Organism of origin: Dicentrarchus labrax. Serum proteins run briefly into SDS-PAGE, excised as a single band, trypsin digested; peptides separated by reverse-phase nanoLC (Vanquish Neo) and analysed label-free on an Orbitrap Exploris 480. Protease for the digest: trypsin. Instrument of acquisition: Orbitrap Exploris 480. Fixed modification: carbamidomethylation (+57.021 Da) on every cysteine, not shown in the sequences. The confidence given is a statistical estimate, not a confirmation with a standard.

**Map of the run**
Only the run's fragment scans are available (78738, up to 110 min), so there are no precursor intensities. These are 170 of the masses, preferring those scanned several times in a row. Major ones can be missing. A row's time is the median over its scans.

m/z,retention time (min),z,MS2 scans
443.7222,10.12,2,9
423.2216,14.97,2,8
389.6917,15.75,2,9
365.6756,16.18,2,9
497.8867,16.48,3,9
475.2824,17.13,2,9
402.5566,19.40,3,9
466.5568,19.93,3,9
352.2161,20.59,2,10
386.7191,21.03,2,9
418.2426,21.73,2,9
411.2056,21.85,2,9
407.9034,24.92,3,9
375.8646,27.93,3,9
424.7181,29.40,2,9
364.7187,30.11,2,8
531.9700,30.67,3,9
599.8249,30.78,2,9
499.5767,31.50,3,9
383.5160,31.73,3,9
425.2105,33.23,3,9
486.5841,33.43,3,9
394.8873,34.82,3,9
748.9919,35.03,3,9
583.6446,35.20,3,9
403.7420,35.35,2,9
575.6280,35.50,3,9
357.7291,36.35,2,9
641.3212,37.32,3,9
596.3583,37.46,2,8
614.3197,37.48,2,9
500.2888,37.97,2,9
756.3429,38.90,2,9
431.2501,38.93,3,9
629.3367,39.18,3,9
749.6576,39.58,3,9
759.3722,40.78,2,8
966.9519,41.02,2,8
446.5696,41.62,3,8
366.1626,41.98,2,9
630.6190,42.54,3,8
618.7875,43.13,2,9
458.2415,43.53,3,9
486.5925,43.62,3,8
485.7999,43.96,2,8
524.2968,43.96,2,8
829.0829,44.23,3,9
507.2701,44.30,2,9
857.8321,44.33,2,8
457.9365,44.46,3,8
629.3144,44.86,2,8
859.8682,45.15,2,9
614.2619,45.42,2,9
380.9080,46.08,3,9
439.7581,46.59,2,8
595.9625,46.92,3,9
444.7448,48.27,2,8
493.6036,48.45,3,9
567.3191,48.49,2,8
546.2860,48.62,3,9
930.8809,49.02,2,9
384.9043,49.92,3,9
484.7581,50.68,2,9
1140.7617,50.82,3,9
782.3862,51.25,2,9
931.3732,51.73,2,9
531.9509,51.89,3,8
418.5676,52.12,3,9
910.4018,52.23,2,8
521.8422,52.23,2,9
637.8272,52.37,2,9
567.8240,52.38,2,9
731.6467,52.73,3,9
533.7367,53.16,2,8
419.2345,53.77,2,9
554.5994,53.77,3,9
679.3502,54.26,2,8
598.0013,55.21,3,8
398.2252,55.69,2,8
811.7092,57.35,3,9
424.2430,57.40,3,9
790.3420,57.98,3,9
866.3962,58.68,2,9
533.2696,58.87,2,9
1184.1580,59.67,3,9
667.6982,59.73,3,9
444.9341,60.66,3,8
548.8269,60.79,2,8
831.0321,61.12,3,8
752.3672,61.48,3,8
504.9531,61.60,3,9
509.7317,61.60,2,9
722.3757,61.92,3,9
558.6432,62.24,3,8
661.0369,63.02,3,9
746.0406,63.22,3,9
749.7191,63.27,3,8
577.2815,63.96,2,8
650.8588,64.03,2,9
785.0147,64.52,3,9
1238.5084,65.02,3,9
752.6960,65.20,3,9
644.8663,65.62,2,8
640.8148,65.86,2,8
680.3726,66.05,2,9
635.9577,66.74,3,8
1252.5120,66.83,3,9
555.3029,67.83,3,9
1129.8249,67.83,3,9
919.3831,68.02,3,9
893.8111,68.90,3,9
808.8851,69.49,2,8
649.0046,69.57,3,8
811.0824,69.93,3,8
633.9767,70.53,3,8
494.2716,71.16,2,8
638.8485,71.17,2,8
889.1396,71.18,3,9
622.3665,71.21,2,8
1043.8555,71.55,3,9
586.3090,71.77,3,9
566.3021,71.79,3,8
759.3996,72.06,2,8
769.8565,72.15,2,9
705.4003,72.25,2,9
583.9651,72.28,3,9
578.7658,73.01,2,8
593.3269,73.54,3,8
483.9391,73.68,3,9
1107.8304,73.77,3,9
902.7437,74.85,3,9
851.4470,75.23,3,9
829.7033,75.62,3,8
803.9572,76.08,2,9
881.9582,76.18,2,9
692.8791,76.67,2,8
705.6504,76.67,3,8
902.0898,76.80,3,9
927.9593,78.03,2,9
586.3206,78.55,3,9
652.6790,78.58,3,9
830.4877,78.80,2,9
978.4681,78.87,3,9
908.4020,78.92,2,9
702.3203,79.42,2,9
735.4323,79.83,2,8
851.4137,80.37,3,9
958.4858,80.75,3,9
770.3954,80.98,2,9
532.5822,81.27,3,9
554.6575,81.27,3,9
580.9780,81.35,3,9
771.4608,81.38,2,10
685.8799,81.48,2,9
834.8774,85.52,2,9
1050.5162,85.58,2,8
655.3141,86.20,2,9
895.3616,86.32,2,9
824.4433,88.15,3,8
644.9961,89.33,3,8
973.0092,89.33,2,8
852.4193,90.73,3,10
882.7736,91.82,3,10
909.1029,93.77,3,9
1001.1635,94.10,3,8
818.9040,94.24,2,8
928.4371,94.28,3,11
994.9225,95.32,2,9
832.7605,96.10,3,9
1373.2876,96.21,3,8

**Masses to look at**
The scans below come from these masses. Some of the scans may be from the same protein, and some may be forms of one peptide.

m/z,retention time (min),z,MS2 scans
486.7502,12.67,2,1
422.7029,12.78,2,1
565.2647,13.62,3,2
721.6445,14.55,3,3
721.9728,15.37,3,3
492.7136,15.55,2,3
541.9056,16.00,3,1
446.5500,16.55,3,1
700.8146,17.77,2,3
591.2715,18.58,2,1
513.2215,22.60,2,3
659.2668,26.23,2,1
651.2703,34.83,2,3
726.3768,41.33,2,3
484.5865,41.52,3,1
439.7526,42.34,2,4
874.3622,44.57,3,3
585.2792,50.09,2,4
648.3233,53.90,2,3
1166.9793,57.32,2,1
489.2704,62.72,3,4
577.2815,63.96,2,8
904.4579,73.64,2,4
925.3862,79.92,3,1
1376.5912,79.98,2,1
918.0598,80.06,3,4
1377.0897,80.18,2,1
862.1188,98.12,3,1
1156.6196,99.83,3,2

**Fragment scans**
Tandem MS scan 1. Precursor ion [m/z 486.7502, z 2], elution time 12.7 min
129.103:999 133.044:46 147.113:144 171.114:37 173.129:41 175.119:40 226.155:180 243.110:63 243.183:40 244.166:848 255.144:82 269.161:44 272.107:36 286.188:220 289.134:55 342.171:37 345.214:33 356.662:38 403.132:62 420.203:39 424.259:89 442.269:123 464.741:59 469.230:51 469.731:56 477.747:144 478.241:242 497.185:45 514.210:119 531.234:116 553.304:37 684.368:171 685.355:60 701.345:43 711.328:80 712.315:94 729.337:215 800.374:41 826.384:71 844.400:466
Peak labels: 129.103 = y_1-H2O, 133.044 = Imm-C(cam), 147.113 = y_1, 226.155 = y_2-H2O, 243.110 = internal NQ, 244.166 = y_2, 272.107 = b_2-NH3, 289.134 = b_2, 345.214 = y_3, 356.662 = b_6-NH3²⁺, 424.259 = y_4-H2O, 442.269 = y_4, 477.747 = parent-H2O²⁺, 478.241 = parent-NH3²⁺, 514.210 = b_4-NH3, 531.234 = b_4, 553.304 = y_5-NH3, 684.368 = y_6, 701.345 = a_6, 711.328 = b_6-H2O, 712.315 = b_6-NH3, 729.337 = b_6, 826.384 = b_7, 844.400 = y_7
Top candidate: KCNQPTPK
Reliability: near certain
Not ruled out: -
Protein: Properdin (A0A8P4KNM1)

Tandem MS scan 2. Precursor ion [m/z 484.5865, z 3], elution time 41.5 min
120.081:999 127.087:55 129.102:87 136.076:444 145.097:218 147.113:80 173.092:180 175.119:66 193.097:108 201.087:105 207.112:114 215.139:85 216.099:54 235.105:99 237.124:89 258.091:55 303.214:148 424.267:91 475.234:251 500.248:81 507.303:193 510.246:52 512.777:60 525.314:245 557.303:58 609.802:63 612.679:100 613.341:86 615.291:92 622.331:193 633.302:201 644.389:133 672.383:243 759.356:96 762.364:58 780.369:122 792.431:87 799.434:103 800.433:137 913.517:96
Peak labels: 120.081 = b_2-NH3²⁺, 129.102 = y_1-H2O, 145.097 = internal AT-CO, 147.113 = y_1, 173.092 = internal AT, 258.091 = internal PC, 424.267 = b_4, 475.234 = y_4, 507.303 = b_5-H2O, 525.314 = b_5, 615.291 = y_6-H2O, 633.302 = y_6, 644.389 = a_6, 672.383 = b_6, 762.364 = y_7-H2O, 780.369 = y_7
Top candidate: RVPATFFGTPCAK
Reliability: near certain
Not ruled out: -
Protein: Properdin (A0A8P4KNM1)

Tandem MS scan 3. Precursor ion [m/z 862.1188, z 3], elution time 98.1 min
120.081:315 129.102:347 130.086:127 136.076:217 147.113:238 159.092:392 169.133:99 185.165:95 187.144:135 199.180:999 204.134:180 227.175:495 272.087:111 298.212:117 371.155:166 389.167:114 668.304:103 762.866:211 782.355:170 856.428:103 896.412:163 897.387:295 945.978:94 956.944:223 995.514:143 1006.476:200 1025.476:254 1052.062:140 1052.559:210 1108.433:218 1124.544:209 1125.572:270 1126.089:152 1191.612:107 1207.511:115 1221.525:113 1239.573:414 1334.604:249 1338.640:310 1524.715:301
Peak labels: 120.081 = Imm-F, 129.102 = y_1-H2O, 130.086 = y_1-NH3, 147.113 = y_1, 204.134 = y_2, 945.978 = b_16²⁺, 995.514 = b_17²⁺, 1052.062 = b_18²⁺, 1052.559 = b_18²⁺+i
Top candidate: FDRPFMVVIAVRDTENVLFMGK
Reliability: very likely
Not ruled out: -
Protein: Thyroxine-binding globulin (LOC127375470, A0A8P4KNY5)

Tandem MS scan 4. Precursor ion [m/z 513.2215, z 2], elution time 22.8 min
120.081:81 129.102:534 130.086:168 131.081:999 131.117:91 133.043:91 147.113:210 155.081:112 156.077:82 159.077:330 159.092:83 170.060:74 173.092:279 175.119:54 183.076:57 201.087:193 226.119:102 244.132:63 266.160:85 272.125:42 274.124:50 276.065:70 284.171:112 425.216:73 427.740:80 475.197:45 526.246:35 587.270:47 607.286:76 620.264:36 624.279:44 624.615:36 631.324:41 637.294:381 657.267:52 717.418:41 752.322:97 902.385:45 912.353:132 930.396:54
Peak labels: 133.043 = Imm-C(cam), 175.119 = y_1, 274.124 = b_2, 425.216 = y_3, 620.264 = y_5-NH3, 637.294 = y_5, 752.322 = y_6, 912.353 = y_7
Top candidate: ICDPDYSR
Reliability: near certain
Not ruled out: -
Protein: Properdin (A0A8P4KNM1)

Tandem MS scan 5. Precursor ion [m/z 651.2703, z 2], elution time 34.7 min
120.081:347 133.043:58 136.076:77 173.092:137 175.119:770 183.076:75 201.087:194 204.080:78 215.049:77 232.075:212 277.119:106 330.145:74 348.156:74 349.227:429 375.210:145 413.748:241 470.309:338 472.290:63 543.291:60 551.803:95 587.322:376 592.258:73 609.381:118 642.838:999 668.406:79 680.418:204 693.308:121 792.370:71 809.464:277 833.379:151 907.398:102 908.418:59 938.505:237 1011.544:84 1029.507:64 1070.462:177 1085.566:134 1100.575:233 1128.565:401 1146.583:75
Peak labels: 133.043 = Imm-C(cam), 136.076 = Imm-Y, 204.080 = a_2, 232.075 = b_2, 375.210 = y_3, 592.258 = y_5, 693.308 = y_6, 792.370 = y_7, 907.398 = y_8, 1070.462 = y_9
Top candidate: ACYDVTGCPMK
Reliability: very likely
Not ruled out: -
Protein: Properdin (A0A8P4KNM1)

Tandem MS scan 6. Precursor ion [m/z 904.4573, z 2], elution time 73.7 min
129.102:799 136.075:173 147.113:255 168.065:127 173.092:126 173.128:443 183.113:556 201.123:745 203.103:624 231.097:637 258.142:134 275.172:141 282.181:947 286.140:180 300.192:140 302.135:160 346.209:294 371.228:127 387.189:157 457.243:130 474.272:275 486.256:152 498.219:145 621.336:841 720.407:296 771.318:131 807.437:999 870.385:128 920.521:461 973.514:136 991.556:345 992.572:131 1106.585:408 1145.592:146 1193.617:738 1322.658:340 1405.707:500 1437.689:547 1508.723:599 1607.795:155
Peak labels: -
Top candidate: unknown

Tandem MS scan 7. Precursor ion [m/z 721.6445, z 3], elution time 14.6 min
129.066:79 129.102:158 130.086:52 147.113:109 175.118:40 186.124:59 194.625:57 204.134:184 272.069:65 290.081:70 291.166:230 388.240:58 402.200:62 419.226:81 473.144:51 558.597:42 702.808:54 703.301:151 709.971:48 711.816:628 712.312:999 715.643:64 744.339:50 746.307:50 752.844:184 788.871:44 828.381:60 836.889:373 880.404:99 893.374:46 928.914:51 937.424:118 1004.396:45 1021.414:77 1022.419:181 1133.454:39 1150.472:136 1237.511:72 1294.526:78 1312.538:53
Peak labels: 175.118 = y_1, 194.625 = y_3²⁺, 272.069 = b_2-H2O, 290.081 = b_2, 388.240 = y_3, 473.144 = b_4-H2O, 715.643 = parent-H2O³⁺, 744.339 = y_14-NH3²⁺, 752.844 = y_14²⁺, 828.381 = y_16-NH3²⁺, 836.889 = y_16²⁺, 880.404 = y_17²⁺, 928.914 = y_18-NH3²⁺, 937.424 = y_18²⁺
Top candidate: ECNSPAPNHGGQPCPGDGRR
Reliability: very likely
Not ruled out: -
Protein: Properdin (A0A8P4KNM1)

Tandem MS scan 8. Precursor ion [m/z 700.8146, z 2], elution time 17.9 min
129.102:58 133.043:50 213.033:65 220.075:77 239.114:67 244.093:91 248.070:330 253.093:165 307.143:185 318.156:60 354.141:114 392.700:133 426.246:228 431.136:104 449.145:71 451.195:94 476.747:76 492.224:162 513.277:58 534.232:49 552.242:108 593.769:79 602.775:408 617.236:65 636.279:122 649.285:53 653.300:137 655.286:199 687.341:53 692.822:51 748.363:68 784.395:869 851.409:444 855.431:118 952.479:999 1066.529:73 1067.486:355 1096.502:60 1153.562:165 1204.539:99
Peak labels: 133.043 = Imm-C(cam), 220.075 = a_2, 248.070 = b_2, 392.700 = y_8²⁺, 426.246 = y_4, 431.136 = b_4-H2O, 449.145 = b_4, 476.747 = y_10²⁺, 513.277 = y_5, 617.236 = b_6, 687.341 = y_7, 784.395 = y_8, 855.431 = y_9, 952.479 = y_10, 1066.529 = y_11, 1153.562 = y_12
Top candidate: SCSNPAPSSSPPGR
Reliability: near certain
Not ruled out: -
Protein: Properdin (A0A8P4KNM1)

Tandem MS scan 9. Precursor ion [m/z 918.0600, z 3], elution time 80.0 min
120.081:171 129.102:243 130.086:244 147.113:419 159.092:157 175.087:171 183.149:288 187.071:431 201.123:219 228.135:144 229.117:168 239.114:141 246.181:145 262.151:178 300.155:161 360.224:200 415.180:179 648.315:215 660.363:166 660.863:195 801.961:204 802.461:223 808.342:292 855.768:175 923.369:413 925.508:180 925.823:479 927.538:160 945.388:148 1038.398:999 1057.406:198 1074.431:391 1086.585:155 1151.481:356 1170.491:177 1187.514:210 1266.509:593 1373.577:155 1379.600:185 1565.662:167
Peak labels: 129.102 = y_1-H2O, 130.086 = y_1-NH3, 147.113 = y_1, 159.092 = Imm-W, 187.071 = internal GE, 201.123 = internal LD-CO, 228.135 = b_2, 229.117 = internal LD, 246.181 = y_2, 300.155 = internal EIG, 360.224 = y_3, 415.180 = internal GELD, 648.315 = y_5, 808.342 = y_6, 923.369 = y_7, 945.388 = b_8, 1038.398 = y_8, 1057.406 = b_9-NH3, 1074.431 = b_9, 1151.481 = y_9, 1170.491 = b_10-NH3, 1187.514 = b_10, 1266.509 = y_10, 1373.577 = b_12, 1379.600 = y_11, 1565.662 = y_13
Top candidate: LNWGQCGEEIGELDIDDCCQNVK
Reliability: near certain
Not ruled out: -
Protein: Properdin (A0A8P4KNM1)

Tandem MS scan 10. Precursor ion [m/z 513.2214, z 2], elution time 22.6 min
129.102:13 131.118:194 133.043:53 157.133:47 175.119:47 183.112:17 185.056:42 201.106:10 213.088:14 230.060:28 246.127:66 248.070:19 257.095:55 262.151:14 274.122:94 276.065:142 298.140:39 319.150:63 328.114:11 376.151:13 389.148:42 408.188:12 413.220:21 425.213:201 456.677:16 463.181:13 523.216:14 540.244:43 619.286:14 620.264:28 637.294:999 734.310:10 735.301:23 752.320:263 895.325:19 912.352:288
The same precursor as scan 4 and at about the same time. The peaks in common include scan 4's b_2, y_1, y_3, y_5, y_6 and y_7.
Peak labels: 133.043 = Imm-C(cam), 175.119 = y_1, 213.088 = internal DP, 246.127 = a_2, 248.070 = internal CD-CO, 262.151 = y_2, 274.122 = b_2, 276.065 = internal CD, 319.150 = y_5²⁺, 328.114 = internal DPD, 376.151 = internal PDY, 389.148 = b_3, 408.188 = y_3-NH3, 425.213 = y_3, 456.677 = y_7²⁺, 463.181 = internal PDYS, 523.216 = y_4-NH3, 540.244 = y_4, 619.286 = y_5-H2O, 620.264 = y_5-NH3, 637.294 = y_5, 734.310 = y_6-H2O, 735.301 = y_6-NH3, 752.320 = y_6, 895.325 = y_7-NH3, 912.352 = y_7
Top candidate: ICDPDYSR
Reliability: near certain
Not ruled out: -
Protein: Properdin (A0A8P4KNM1)

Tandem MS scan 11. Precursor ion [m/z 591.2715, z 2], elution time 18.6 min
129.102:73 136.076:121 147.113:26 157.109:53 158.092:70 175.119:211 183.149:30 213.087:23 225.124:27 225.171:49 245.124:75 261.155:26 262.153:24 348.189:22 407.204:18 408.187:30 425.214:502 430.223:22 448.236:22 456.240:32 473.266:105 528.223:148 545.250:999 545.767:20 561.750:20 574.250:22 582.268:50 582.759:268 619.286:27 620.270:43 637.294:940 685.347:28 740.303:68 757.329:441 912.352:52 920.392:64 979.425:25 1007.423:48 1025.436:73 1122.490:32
Compared with scan 4, this peptide measures about 156.10 Da heavier. Recurring here: that scan's y_1, y_3, y_5 and y_7. Moved by the same mass: scan 4's b_2 to 430.223 (b_3 here).
Peak labels: 136.076 = Imm-Y, 157.109 = y_1-H2O, 158.092 = y_1-NH3, 175.119 = y_1, 213.087 = internal DP, 245.124 = y_2-NH3, 262.153 = y_2, 407.204 = y_3-H2O, 408.187 = y_3-NH3, 425.214 = y_3, 430.223 = b_3, 528.223 = b_4-NH3, 545.250 = b_4, 582.268 = parent-H2O²⁺, 582.759 = parent-NH3²⁺, 619.286 = y_5-H2O, 620.270 = y_5-NH3, 637.294 = y_5, 740.303 = b_6-NH3, 757.329 = b_6, 912.352 = y_7, 920.392 = b_7, 979.425 = a_8, 1007.423 = b_8, 1025.436 = y_8
Top candidate: RICDPDYSR
Reliability: near certain
Not ruled out: -
Protein: Properdin (A0A8P4KNM1)

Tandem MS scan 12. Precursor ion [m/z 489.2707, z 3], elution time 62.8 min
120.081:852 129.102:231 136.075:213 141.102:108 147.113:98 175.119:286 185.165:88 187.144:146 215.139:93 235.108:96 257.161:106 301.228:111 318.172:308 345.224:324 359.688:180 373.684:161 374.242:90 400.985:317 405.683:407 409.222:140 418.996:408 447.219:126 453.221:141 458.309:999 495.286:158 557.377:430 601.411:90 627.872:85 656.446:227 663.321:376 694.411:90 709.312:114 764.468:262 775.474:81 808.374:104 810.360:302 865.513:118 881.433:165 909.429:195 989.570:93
Peak labels: 120.081 = Imm-F, 175.119 = y_1, 235.108 = a_2, 257.161 = y_2-NH3, 345.224 = y_3, 405.683 = b_6²⁺, 458.309 = y_4, 557.377 = y_5, 656.446 = y_6, 663.321 = b_5, 810.360 = b_6, 881.433 = a_7, 909.429 = b_7
Top candidate: FDRPFM(+15.99)VVIAVR
Reliability: near certain
Not ruled out: -
Protein: Thyroxine-binding globulin (LOC127375470, A0A8P4KNY5)

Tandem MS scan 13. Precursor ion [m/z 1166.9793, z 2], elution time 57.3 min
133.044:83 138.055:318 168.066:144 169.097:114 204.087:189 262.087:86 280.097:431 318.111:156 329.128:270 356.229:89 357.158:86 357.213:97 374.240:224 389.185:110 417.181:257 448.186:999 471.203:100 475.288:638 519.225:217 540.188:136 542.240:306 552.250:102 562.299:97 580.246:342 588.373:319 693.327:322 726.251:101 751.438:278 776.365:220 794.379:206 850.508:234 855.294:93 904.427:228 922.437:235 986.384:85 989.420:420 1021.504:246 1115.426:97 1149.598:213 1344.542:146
Peak labels: 133.044 = Imm-C(cam), 262.087 = y_2-H2O, 280.097 = y_2, 329.128 = internal PAC, 357.158 = internal PCV, 448.186 = y_4, 471.203 = internal PCVN, 519.225 = y_5, 540.188 = b_5-H2O, 542.240 = internal PCVNA, 726.251 = b_7-H2O, 855.294 = b_8-H2O, 986.384 = b_9, 989.420 = y_9, 1115.426 = b_10, 1344.542 = b_12
Top candidate: EGPNCGEELETQPCVNAPACT
Reliability: very likely
Not ruled out: -
Protein: Properdin (A0A8P4KNM1)

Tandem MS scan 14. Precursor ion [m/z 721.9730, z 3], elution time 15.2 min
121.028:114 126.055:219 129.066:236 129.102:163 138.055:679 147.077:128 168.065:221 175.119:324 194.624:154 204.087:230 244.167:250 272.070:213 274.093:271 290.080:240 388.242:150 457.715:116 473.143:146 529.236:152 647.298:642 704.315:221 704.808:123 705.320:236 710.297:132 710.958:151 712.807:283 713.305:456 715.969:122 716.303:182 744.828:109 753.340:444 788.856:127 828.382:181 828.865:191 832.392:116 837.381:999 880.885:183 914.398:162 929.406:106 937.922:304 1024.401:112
Against scan 7, this peptide measures about 0.99 Da heavier. Recurring here: scan 7's b_2, y_1, y_3 and y_3²⁺. Shifted by that mass, divided by the ion's charge: that scan's y_14²⁺ to 753.340, y_16²⁺ to 837.381, y_18²⁺ to 937.922.
Peak labels: 175.119 = y_1, 194.624 = y_3²⁺, 272.070 = b_2-H2O, 290.080 = b_2, 388.242 = y_3, 457.715 = y_8²⁺, 473.143 = b_4-H2O, 647.298 = y_12²⁺, 704.808 = y_13²⁺, 715.969 = parent-H2O³⁺, 716.303 = parent-NH3³⁺, 744.828 = y_14-NH3²⁺, 753.340 = y_14²⁺, 788.856 = y_15²⁺, 828.382 = y_16-H2O²⁺, 828.865 = y_16-NH3²⁺, 837.381 = y_16²⁺, 929.406 = y_18-NH3²⁺, 937.922 = y_18²⁺
Top candidate: ECNSPAPN(+0.98)HGGQPCPGDGRR
Reliability: very likely
Not ruled out: -
Protein: Properdin (A0A8P4KNM1)

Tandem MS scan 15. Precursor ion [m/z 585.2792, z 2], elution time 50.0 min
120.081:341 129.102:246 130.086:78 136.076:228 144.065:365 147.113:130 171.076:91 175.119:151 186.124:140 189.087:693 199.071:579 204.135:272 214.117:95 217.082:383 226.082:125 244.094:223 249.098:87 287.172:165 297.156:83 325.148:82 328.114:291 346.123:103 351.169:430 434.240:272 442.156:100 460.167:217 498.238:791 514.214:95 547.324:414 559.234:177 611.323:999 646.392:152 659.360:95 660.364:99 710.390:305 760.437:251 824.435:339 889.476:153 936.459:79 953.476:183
Peak labels: 120.081 = Imm-F, 129.102 = y_1-H2O, 130.086 = y_1-NH3, 147.113 = y_1, 186.124 = y_2-H2O, 189.087 = a_2, 199.071 = b_2-H2O, 204.135 = y_2, 214.117 = internal NV, 217.082 = b_2, 226.082 = internal EN-H2O, 244.094 = internal EN, 287.172 = y_3-CH4SO, 328.114 = b_3-H2O, 346.123 = b_3, 351.169 = y_3, 434.240 = y_4-CH4SO, 442.156 = b_4-H2O, 460.167 = b_4, 498.238 = y_4, 547.324 = y_5-CH4SO, 559.234 = b_5, 611.323 = y_5, 646.392 = y_6-CH4SO, 710.390 = y_6, 760.437 = y_7-CH4SO, 824.435 = y_7, 889.476 = y_8-CH4SO, 953.476 = y_8
Top candidate: DTENVLFM(+15.99)GK
Reliability: near certain
Not ruled out: -
Protein: Thyroxine-binding globulin (LOC127375470, A0A8P4KNY5)

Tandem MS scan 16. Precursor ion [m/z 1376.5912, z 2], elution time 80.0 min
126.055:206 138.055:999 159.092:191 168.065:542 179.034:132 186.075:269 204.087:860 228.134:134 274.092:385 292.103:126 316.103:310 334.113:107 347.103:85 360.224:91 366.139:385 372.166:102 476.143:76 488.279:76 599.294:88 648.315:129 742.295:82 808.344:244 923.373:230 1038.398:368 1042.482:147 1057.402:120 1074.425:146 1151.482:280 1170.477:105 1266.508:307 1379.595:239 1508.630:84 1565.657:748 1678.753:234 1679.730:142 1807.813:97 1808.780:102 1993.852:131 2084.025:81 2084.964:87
Same neutral mass as scan 9, in a different charge state and at about the same time. The peaks in common include scan 9's y_5, y_6, y_7, y_8, y_9, y_10, y_11 and y_13.
Peak labels: 159.092 = Imm-W, 228.134 = b_2, 347.103 = internal CGE, 360.224 = y_3, 372.166 = internal WGQ, 476.143 = internal CGEE, 488.279 = y_4, 599.294 = b_5, 648.315 = y_5, 742.295 = b_6-NH3, 808.344 = y_6, 923.373 = y_7, 1038.398 = y_8, 1057.402 = b_9-NH3, 1074.425 = b_9, 1151.482 = y_9, 1170.477 = b_10-NH3, 1266.508 = y_10, 1379.595 = y_11, 1508.630 = y_12, 1565.657 = y_13, 1678.753 = y_14, 1993.852 = y_17
Top candidate: LNWGQCGEEIGELDIDDCCQNVK
Reliability: near certain
Not ruled out: -
Protein: Properdin (A0A8P4KNM1)

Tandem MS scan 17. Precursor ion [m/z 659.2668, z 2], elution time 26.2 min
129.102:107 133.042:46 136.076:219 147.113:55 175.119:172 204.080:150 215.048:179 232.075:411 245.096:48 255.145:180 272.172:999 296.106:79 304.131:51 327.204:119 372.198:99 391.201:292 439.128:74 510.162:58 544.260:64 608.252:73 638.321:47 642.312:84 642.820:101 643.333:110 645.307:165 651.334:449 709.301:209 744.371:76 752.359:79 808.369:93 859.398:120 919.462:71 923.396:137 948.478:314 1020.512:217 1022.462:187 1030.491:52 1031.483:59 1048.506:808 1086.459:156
Relative to scan 5, the neutral mass is about 15.99 Da heavier. Shared peaks include that scan's b_2. Shifted by that mass: scan 5's y_3 to 391.201, y_5 to 608.252, y_6 to 709.301, y_7 to 808.369, y_8 to 923.396.
Peak labels: 129.102 = y_1-H2O, 133.042 = Imm-C(cam), 136.076 = Imm-Y, 147.113 = y_1, 204.080 = a_2, 232.075 = b_2, 327.204 = y_3-CH4SO, 391.201 = y_3, 439.128 = internal CYD, 510.162 = b_4, 608.252 = y_5, 645.307 = y_6-CH4SO, 709.301 = y_6, 744.371 = y_7-CH4SO, 808.369 = y_7, 859.398 = y_8-CH4SO, 923.396 = y_8, 1022.462 = y_9-CH4SO, 1086.459 = y_9
Top candidate: ACYDVTGCPM(+15.99)K
Reliability: near certain
Not ruled out: -
Protein: Properdin (A0A8P4KNM1)

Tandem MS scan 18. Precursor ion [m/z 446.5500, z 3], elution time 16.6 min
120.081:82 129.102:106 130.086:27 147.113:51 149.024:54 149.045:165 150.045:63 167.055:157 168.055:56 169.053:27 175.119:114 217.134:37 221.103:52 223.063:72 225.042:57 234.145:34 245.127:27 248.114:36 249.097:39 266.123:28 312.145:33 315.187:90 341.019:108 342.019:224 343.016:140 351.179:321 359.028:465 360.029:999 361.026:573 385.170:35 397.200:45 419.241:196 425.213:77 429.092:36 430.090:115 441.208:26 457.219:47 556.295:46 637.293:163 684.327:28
Against scan 11, this peptide measures about 156.10 Da heavier. The peaks in common include that scan's y_1, y_3 and y_5.
Peak labels: 175.119 = y_1, 245.127 = y_2-NH3, 351.179 = b_5²⁺, 425.213 = y_3, 457.219 = b_7²⁺, 637.293 = y_5, 684.327 = b_5-NH3
Top candidate: RRICDPDYSR
Reliability: very likely
Not ruled out: -
Protein: Properdin (A0A8P4KNM1)

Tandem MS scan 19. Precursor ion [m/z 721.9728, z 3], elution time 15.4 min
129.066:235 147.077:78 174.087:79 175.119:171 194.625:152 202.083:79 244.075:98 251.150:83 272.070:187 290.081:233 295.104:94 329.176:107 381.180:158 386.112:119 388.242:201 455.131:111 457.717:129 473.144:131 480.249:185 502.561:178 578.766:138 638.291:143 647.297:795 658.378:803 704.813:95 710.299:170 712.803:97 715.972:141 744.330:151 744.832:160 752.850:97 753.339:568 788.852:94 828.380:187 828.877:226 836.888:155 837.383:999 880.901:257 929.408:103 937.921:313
Same precursor as scan 14 and at about the same time. The peaks in common include scan 14's y_3²⁺, y_8²⁺, y_12²⁺, y_13²⁺, y_14²⁺, y_15²⁺, y_16²⁺ and y_18²⁺.
Peak labels: 174.087 = internal NS-CO, 175.119 = y_1, 194.625 = y_3²⁺, 202.083 = internal NS, 272.070 = b_2-H2O, 290.081 = b_2, 329.176 = y_6²⁺, 381.180 = internal PAPN(+0.98), 386.112 = b_3-H2O, 388.242 = y_3, 457.717 = y_8²⁺, 473.144 = b_4-H2O, 578.766 = y_11²⁺, 638.291 = y_12-H2O²⁺, 647.297 = y_12²⁺, 704.813 = y_13²⁺, 715.972 = parent-H2O³⁺, 744.330 = y_14-H2O²⁺, 744.832 = y_14-H2O²⁺+i, 753.339 = y_14²⁺, 788.852 = y_15²⁺, 828.380 = y_16-H2O²⁺, 828.877 = y_16-NH3²⁺, 837.383 = y_16²⁺, 880.901 = y_17²⁺, 929.408 = y_18-NH3²⁺, 937.921 = y_18²⁺
Top candidate: ECNSPAPN(+0.98)HGGQPCPGDGRR
Reliability: near certain
Not ruled out: -
Protein: Properdin (A0A8P4KNM1)

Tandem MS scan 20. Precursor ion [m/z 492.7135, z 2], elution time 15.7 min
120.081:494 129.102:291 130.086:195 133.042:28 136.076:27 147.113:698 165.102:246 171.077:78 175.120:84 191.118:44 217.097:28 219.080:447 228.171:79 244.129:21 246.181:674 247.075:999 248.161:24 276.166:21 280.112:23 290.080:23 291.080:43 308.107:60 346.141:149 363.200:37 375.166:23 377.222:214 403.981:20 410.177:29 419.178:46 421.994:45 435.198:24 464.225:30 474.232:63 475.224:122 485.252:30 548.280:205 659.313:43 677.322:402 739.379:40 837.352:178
Peak labels: 120.081 = Imm-F, 133.042 = Imm-C(cam), 175.120 = y_1, 276.166 = y_2, 280.112 = a_2, 308.107 = b_2, 363.200 = y_3, 410.177 = y_7-H2O²⁺, 419.178 = y_7²⁺, 474.232 = y_4-NH3, 548.280 = y_5, 659.313 = y_6-H2O, 677.322 = y_6, 837.352 = y_7
Top candidate: FCEGQSTR
Reliability: near certain
Not ruled out: -
Protein: Properdin (A0A8P4KNM1)

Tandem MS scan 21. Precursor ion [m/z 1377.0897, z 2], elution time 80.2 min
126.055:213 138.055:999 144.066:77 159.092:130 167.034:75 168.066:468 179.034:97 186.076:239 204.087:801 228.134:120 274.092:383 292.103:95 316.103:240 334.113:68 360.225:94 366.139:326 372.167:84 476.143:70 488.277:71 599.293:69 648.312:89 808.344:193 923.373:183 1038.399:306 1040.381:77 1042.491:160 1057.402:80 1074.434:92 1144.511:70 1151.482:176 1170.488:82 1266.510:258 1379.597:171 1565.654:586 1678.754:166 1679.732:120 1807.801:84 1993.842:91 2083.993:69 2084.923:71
Peak labels: 159.092 = Imm-W, 228.134 = b_2, 360.225 = y_3, 372.167 = internal WGQ, 476.143 = internal CGEE, 488.277 = y_4, 599.293 = b_5, 648.312 = y_5, 808.344 = y_6, 923.373 = y_7, 1038.399 = y_8, 1057.402 = b_9-NH3, 1074.434 = b_9, 1151.482 = y_9, 1170.488 = b_10-NH3, 1266.510 = y_10, 1379.597 = y_11, 1565.654 = y_13, 1678.754 = y_14, 1807.801 = y_15, 1993.842 = y_17
Top candidate: LNWGQCGEEIGELDIDDCCQNVK via the M+1 peak
Reliability: near certain
Not ruled out: -
Protein: Properdin (A0A8P4KNM1)

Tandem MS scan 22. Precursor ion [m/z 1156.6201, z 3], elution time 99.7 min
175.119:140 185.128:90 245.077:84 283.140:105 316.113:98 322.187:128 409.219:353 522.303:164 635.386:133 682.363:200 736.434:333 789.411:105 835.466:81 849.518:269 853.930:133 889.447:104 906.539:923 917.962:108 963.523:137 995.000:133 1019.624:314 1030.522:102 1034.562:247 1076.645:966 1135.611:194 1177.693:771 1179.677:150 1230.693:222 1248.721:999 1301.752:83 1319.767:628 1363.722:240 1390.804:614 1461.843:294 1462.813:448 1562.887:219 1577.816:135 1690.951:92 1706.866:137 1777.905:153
Peak labels: 175.119 = y_1, 185.128 = b_2, 245.077 = internal DE, 316.113 = internal DEA, 322.187 = y_2, 409.219 = y_3, 522.303 = y_4, 635.386 = y_5, 682.363 = b_13²⁺, 736.434 = y_6, 789.411 = b_15²⁺, 835.466 = b_8, 849.518 = y_7, 853.930 = b_16²⁺, 889.447 = b_17²⁺, 906.539 = y_8, 917.962 = b_18²⁺, 963.523 = b_9, 995.000 = b_20-H2O²⁺, 1019.624 = y_9, 1030.522 = b_21-H2O²⁺, 1034.562 = b_10, 1076.645 = y_10, 1135.611 = b_11, 1177.693 = y_11, 1230.693 = b_12-H2O, 1248.721 = y_12, 1301.752 = y_13-H2O, 1319.767 = y_13, 1363.722 = b_13, 1390.804 = y_14, 1461.843 = y_15, 1562.887 = y_16, 1577.816 = b_15, 1690.951 = y_18, 1706.866 = b_16, 1777.905 = b_17
Top candidate: LAVSEVVHQATLDVDEAGATAAAATGIGITLLSFR
Reliability: near certain
Not ruled out: -
Protein: Thyroxine-binding globulin (LOC127375470, A0A8P4KNY5)

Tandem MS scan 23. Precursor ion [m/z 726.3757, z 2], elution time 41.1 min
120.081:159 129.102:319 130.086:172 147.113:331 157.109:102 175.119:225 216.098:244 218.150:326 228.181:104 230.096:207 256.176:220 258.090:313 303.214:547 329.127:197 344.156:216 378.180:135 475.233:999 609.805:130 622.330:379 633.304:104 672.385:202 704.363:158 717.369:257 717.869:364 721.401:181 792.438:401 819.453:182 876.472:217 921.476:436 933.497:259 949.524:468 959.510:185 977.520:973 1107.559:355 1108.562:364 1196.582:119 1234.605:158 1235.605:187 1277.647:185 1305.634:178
Same neutral mass as scan 2, at another charge and at about the same time. Shared peaks include scan 2's b_6, y_1, y_4 and y_6.
Peak labels: 120.081 = Imm-F, 129.102 = y_1-H2O, 130.086 = y_1-NH3, 147.113 = y_1, 218.150 = y_2, 228.181 = a_2, 230.096 = internal PC-CO, 256.176 = b_2, 258.090 = internal PC, 329.127 = internal PCA, 378.180 = y_3, 475.233 = y_4, 633.304 = y_6, 672.385 = b_6, 717.369 = parent-H2O²⁺, 717.869 = parent-NH3²⁺, 819.453 = b_7, 876.472 = b_8, 949.524 = a_9, 959.510 = b_9-H2O, 977.520 = b_9, 1196.582 = y_11, 1234.605 = b_11, 1235.605 = b_11+i, 1277.647 = a_12, 1305.634 = b_12
Top candidate: RVPATFFGTPCAK
Reliability: near certain
Not ruled out: -
Protein: Properdin (A0A8P4KNM1)

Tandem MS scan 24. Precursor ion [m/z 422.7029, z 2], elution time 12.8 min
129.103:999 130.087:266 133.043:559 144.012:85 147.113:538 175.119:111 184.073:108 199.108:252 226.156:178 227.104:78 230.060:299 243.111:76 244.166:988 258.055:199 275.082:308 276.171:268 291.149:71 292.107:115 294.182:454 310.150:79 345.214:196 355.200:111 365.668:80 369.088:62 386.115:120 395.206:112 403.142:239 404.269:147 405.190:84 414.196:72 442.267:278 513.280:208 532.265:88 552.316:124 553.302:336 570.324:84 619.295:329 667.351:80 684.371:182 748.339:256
Compared with scan 1, this peptide measures about 128.09 Da lighter. Recurring here: scan 1's y_1, y_2, y_3, y_4 and y_6. Moved by the same mass: scan 1's b_4 to 403.142 (b_3 here).
Peak labels: 129.103 = y_1-H2O, 130.087 = y_1-NH3, 133.043 = a_1, 147.113 = y_1, 199.108 = internal PT, 226.156 = y_2-H2O, 243.111 = internal NQ, 244.166 = y_2, 258.055 = b_2-NH3, 275.082 = b_2, 345.214 = y_3, 386.115 = b_3-NH3, 403.142 = b_3, 414.196 = parent-NH3²⁺, 442.267 = y_4, 552.316 = y_5-H2O, 553.302 = y_5-NH3, 570.324 = y_5, 667.351 = y_6-NH3, 684.371 = y_6
Top candidate: CNQPTPK
Reliability: near certain
Not ruled out: -
Protein: Properdin (A0A8P4KNM1)

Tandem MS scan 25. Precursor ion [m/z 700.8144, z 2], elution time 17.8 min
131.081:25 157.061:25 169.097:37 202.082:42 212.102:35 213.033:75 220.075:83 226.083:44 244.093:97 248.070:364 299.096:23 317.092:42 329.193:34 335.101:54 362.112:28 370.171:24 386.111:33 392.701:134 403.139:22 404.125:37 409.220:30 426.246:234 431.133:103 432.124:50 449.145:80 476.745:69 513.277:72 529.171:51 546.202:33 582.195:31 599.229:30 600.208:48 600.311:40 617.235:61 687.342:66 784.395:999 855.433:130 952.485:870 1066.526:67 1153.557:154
The same precursor as scan 8 and at about the same time. Recurring here: scan 8's y_7, y_8, y_8²⁺, y_9, y_10, y_10²⁺, y_11 and y_12.
Peak labels: 169.097 = internal PA, 202.082 = internal SN, 212.102 = internal NP, 220.075 = a_2, 248.070 = b_2, 317.092 = b_3-H2O, 329.193 = y_3, 335.101 = b_3, 362.112 = internal CSN, 370.171 = internal SNPA, 392.701 = y_8²⁺, 409.220 = y_4-NH3, 426.246 = y_4, 431.133 = b_4-H2O, 449.145 = b_4, 476.745 = y_10²⁺, 513.277 = y_5, 529.171 = b_5-NH3, 546.202 = b_5, 599.229 = b_6-H2O, 600.208 = b_6-NH3, 600.311 = y_6, 617.235 = b_6, 687.342 = y_7, 784.395 = y_8, 855.433 = y_9, 952.485 = y_10, 1066.526 = y_11, 1153.557 = y_12
Top candidate: SCSNPAPSSSPPGR
Reliability: near certain
Not ruled out: -
Protein: Properdin (A0A8P4KNM1)

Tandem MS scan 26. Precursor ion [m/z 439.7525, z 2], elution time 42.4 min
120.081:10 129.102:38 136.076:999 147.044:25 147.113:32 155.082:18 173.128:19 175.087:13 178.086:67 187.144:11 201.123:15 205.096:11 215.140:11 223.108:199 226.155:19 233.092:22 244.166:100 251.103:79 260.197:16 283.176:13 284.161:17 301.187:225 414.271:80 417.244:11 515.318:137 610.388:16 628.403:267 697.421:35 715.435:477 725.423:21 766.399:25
Peak labels: 129.102 = y_1-H2O, 136.076 = Imm-Y, 147.113 = y_1, 155.082 = internal GP, 173.128 = internal SL-CO, 187.144 = internal LT-CO, 201.123 = internal SL, 215.140 = internal LT, 223.108 = a_2, 226.155 = y_2-H2O, 233.092 = b_2-H2O, 244.166 = y_2, 251.103 = b_2, 283.176 = y_3-H2O, 284.161 = y_3-NH3, 301.187 = y_3, 414.271 = y_4, 515.318 = y_5, 610.388 = y_6-H2O, 628.403 = y_6, 697.421 = y_7-H2O, 715.435 = y_7
Top candidate: YSLTIGPK
Reliability: near certain
Not ruled out: -
Protein: Properdin (A0A8P4KNM1)

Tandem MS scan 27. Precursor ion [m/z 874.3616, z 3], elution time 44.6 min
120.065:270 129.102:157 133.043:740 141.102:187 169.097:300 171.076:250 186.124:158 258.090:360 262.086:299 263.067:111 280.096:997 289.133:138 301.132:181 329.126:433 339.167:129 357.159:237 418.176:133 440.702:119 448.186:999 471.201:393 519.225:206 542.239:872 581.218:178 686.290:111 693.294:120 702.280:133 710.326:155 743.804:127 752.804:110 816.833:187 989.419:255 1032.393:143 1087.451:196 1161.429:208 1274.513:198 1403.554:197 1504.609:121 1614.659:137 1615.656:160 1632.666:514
Compared with scan 13, the neutral mass is about 288.12 Da heavier. Shared peaks include that scan's y_2, y_4, y_5 and y_9. Moved by the same mass: that scan's b_9 to 1274.513 (b_11 here), b_10 to 1403.554 (b_12 here), b_12 to 1632.666 (b_14 here).
Peak labels: 120.065 = y_1, 133.043 = a_1, 141.102 = internal AP-CO, 169.097 = internal AP, 258.090 = internal PC, 262.086 = y_2-H2O, 280.096 = y_2, 289.133 = b_2, 329.126 = internal PAC, 357.159 = internal PCV, 418.176 = b_3, 448.186 = y_4, 471.201 = internal PCVN, 519.225 = y_5, 542.239 = internal PCVNA, 581.218 = b_10²⁺, 686.290 = b_6, 702.280 = b_12²⁺, 743.804 = b_13-H2O²⁺, 752.804 = b_13²⁺, 816.833 = b_14²⁺, 989.419 = y_9, 1032.393 = b_9, 1087.451 = b_19²⁺, 1161.429 = b_10, 1274.513 = b_11, 1403.554 = b_12, 1504.609 = b_13, 1614.659 = b_14-H2O, 1615.656 = b_14-H2O+i, 1632.666 = b_14
Top candidate: CKEGPNCGEELETQPCVNAPACT
Reliability: near certain
Not ruled out: -
Protein: Properdin (A0A8P4KNM1)

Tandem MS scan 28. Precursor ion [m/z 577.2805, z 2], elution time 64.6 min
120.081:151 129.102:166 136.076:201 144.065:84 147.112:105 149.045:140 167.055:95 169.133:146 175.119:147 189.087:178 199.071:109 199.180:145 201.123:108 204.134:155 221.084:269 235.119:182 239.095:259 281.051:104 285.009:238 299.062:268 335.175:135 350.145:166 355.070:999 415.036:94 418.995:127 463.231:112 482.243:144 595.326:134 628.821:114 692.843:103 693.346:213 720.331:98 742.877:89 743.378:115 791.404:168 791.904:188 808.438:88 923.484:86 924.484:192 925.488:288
Compared with scan 15, this peptide measures about 16.00 Da lighter. Shared peaks include that scan's y_1 and y_2. Moved by the same mass: scan 15's y_3 to 335.175, y_4 to 482.243, y_5 to 595.326, y_7 to 808.438.
Peak labels: 120.081 = Imm-F, 129.102 = y_1-H2O, 147.112 = y_1, 189.087 = a_2, 199.071 = b_2-H2O, 204.134 = y_2, 335.175 = y_3, 482.243 = y_4, 595.326 = y_5, 791.404 = y_7-NH3, 808.438 = y_7
Top candidate: DTENVLFMGK
Reliability: near certain
Not ruled out: -
Protein: Thyroxine-binding globulin (LOC127375470, A0A8P4KNY5)

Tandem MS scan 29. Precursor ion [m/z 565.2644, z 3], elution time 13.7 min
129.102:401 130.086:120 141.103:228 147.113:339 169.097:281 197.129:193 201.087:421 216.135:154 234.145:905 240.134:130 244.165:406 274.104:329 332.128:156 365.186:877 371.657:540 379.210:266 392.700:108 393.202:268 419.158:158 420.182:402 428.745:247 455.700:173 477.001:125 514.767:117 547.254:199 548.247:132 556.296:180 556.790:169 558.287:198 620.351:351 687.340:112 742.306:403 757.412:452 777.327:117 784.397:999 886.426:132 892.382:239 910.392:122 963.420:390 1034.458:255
Relative to scan 8, the neutral mass is about 293.16 Da heavier. Recurring here: scan 8's y_7, y_8 and y_8²⁺. Moved by the same mass: scan 8's b_4 to 742.306 (b_6 here), b_6 to 910.392 (b_8 here).
Peak labels: 371.657 = b_6²⁺, 392.700 = y_8²⁺, 420.182 = b_7²⁺, 455.700 = b_8²⁺, 687.340 = y_7, 742.306 = b_6, 784.397 = y_8, 892.382 = b_8-H2O, 910.392 = b_8
Top candidate: HRSCSNPAPSSSPPGR
Reliability: very likely
Not ruled out: -
Protein: Properdin (A0A8P4KNM1)

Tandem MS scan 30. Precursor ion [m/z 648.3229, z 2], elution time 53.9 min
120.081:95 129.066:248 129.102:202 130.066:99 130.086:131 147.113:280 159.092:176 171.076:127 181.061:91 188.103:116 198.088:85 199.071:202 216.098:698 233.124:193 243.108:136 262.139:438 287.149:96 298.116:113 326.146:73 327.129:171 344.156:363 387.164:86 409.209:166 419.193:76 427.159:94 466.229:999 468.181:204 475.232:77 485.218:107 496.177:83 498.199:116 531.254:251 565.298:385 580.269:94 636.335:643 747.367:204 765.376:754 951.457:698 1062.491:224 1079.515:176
Peak labels: 120.081 = Imm-F, 129.102 = y_1-H2O, 130.086 = y_1-NH3, 147.113 = y_1, 475.232 = y_4
Top candidate: VPATFFGTPCAK
Reliability: toss-up
Not ruled out: QNRQLFNCSK via the M+1 peak [long shot]
The evidence is split between these peptides.
Protein: Properdin (A0A8P4KNM1), if the peptide is right

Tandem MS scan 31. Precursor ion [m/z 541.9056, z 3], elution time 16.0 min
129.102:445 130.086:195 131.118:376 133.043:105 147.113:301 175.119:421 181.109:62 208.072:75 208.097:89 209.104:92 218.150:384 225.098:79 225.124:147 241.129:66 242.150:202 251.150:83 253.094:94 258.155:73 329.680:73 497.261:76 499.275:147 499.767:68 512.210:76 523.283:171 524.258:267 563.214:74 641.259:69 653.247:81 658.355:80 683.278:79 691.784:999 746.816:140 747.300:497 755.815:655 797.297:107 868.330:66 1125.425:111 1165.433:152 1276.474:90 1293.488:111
Peak labels: 129.102 = y_1-H2O, 130.086 = y_1-NH3, 133.043 = Imm-C(cam), 147.113 = y_1, 218.150 = y_2, 225.124 = b_2-NH3, 242.150 = b_2, 258.155 = internal TR, 563.214 = y_10²⁺, 641.259 = y_11²⁺, 653.247 = y_5, 683.278 = y_12-NH3²⁺, 691.784 = y_12²⁺, 746.816 = y_13-H2O²⁺, 747.300 = y_13-NH3²⁺, 755.815 = y_13²⁺, 797.297 = y_7, 868.330 = y_8, 1125.425 = y_10
Top candidate: LQTRPCAGSCCDAK
Reliability: near certain
Not ruled out: -
Protein: Properdin (A0A8P4KNM1)

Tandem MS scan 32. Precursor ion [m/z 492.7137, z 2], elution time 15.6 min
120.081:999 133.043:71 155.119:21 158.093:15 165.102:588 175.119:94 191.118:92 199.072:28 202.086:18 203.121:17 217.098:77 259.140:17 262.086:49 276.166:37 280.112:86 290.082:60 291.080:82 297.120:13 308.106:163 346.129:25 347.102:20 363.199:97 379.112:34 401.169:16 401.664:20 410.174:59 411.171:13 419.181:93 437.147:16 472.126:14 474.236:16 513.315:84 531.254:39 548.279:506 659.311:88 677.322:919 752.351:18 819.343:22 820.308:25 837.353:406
The same precursor as scan 20 and at about the same time. The peaks in common include scan 20's b_2, y_1, y_2, y_3, y_5, y_6, y_7 and y_7²⁺.
Peak labels: 120.081 = Imm-F, 133.043 = Imm-C(cam), 158.093 = y_1-NH3, 175.119 = y_1, 259.140 = y_2-NH3, 262.086 = internal CE-CO, 276.166 = y_2, 280.112 = a_2, 290.082 = internal CE, 308.106 = b_2, 347.102 = internal CEG, 363.199 = y_3, 410.174 = y_7-H2O²⁺, 419.181 = y_7²⁺, 437.147 = b_3, 474.236 = y_4-NH3, 531.254 = y_5-NH3, 548.279 = y_5, 659.311 = y_6-H2O, 677.322 = y_6, 819.343 = y_7-H2O, 837.353 = y_7
Top candidate: FCEGQSTR
Reliability: near certain
Not ruled out: -
Protein: Properdin (A0A8P4KNM1)

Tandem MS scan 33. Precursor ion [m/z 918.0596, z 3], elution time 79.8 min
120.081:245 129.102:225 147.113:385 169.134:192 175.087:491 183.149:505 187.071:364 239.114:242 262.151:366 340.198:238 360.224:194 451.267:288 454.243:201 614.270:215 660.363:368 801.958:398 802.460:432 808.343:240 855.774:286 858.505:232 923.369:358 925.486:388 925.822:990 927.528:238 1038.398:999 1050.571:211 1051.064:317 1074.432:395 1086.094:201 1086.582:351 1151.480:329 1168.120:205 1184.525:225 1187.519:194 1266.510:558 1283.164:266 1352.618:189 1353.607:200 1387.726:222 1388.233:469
Same precursor as scan 9 and at about the same time. The peaks in common include that scan's b_10, y_1, y_3, y_6, y_7, y_8, y_9 and y_10.
Peak labels: 129.102 = y_1-H2O, 147.113 = y_1, 360.224 = y_3, 808.343 = y_6, 923.369 = y_7, 1038.398 = y_8, 1074.432 = b_9, 1151.480 = y_9, 1187.519 = b_10, 1266.510 = y_10
Top candidate: LNWGQCGEEIGELDIDDCCQNVK
Reliability: very likely
Not ruled out: -
Protein: Properdin (A0A8P4KNM1)

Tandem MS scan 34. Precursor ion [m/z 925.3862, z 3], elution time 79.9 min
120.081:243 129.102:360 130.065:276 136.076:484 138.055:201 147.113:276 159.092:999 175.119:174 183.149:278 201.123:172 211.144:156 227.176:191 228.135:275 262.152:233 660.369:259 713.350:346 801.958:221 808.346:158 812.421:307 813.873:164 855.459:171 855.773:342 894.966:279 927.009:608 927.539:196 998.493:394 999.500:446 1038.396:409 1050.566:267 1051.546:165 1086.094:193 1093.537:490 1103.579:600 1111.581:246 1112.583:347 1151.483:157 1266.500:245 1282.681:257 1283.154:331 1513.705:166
Peak labels: 129.102 = y_1-H2O, 147.113 = y_1, 159.092 = Imm-W, 228.135 = b_2, 808.346 = y_6, 1038.396 = y_8, 1151.483 = y_9
Top candidate: LNWGQCGEEIGELDIDDCCQNVK with a sodium ion in place of a proton (+21.982 Da) (unlocalised)
Reliability: toss-up
Not ruled out: -
Protein: Properdin (A0A8P4KNM1), if the peptide is right

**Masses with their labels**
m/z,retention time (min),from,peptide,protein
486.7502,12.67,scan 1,KCNQPTPK,Properdin (A0A8P4KNM1)
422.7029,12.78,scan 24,CNQPTPK,Properdin (A0A8P4KNM1)
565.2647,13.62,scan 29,HRSCSNPAPSSSPPGR,Properdin (A0A8P4KNM1)
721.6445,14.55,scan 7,ECNSPAPNHGGQPCPGDGRR,Properdin (A0A8P4KNM1)
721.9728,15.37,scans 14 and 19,ECNSPAPN(+0.98)HGGQPCPGDGRR,Properdin (A0A8P4KNM1)
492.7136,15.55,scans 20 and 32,FCEGQSTR,Properdin (A0A8P4KNM1)
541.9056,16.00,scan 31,LQTRPCAGSCCDAK,Properdin (A0A8P4KNM1)
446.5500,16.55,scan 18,RRICDPDYSR,Properdin (A0A8P4KNM1)
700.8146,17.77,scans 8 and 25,SCSNPAPSSSPPGR,Properdin (A0A8P4KNM1)
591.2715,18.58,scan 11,RICDPDYSR,Properdin (A0A8P4KNM1)
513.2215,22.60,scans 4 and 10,ICDPDYSR,Properdin (A0A8P4KNM1)
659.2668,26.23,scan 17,ACYDVTGCPM(+15.99)K,Properdin (A0A8P4KNM1)
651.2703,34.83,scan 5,ACYDVTGCPMK,Properdin (A0A8P4KNM1)
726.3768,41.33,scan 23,RVPATFFGTPCAK,Properdin (A0A8P4KNM1)
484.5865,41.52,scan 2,RVPATFFGTPCAK,Properdin (A0A8P4KNM1)
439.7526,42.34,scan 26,YSLTIGPK,Properdin (A0A8P4KNM1)
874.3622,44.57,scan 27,CKEGPNCGEELETQPCVNAPACT,Properdin (A0A8P4KNM1)
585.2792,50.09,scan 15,DTENVLFM(+15.99)GK,Thyroxine-binding globulin (A0A8P4KNY5)
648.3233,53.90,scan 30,VPATFFGTPCAK (uncertain),"Properdin (A0A8P4KNM1), if the peptide is right"
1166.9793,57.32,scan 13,EGPNCGEELETQPCVNAPACT,Properdin (A0A8P4KNM1)
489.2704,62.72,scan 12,FDRPFM(+15.99)VVIAVR,Thyroxine-binding globulin (A0A8P4KNY5)
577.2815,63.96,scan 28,DTENVLFMGK,Thyroxine-binding globulin (A0A8P4KNY5)
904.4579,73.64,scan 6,no label,-
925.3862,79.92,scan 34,"LNWGQCGEEIGELDIDDCCQNVK and a sodium ion in place of a proton (+21.982 Da), position not fixed by the fragments (only a guess)","Properdin (A0A8P4KNM1), if the peptide is right"
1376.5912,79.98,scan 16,LNWGQCGEEIGELDIDDCCQNVK,Properdin (A0A8P4KNM1)
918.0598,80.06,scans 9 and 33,LNWGQCGEEIGELDIDDCCQNVK,Properdin (A0A8P4KNM1)
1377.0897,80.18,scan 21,LNWGQCGEEIGELDIDDCCQNVK via the M+1 peak,Properdin (A0A8P4KNM1)
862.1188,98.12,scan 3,FDRPFMVVIAVRDTENVLFMGK,Thyroxine-binding globulin (A0A8P4KNY5)
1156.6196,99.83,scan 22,LAVSEVVHQATLDVDEAGATAAAATGIGITLLSFR,Thyroxine-binding globulin (A0A8P4KNY5)

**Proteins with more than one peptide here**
- Scans 1, 2, 4, 5, 7, 8, 9, 10, 11, 13, 14, 16, 17, 18, 19, 20, 21, 23, 24, 25, 26, 27, 29, 31, 32 and 33: 16 peptides of Properdin (A0A8P4KNM1). These scans cover residues 147-169, 226-239, 390-397, 402-409, 447-462, 509-528, 598-608 and 633-686 of its 686 residues. Scans 30 and 34 may belong here too.
- Scans 3, 12, 15, 22 and 28: 4 peptides of Thyroxine-binding globulin (LOC127375470, A0A8P4KNY5). These scans cover residues 347-381 and 388-409 of its 415 residues.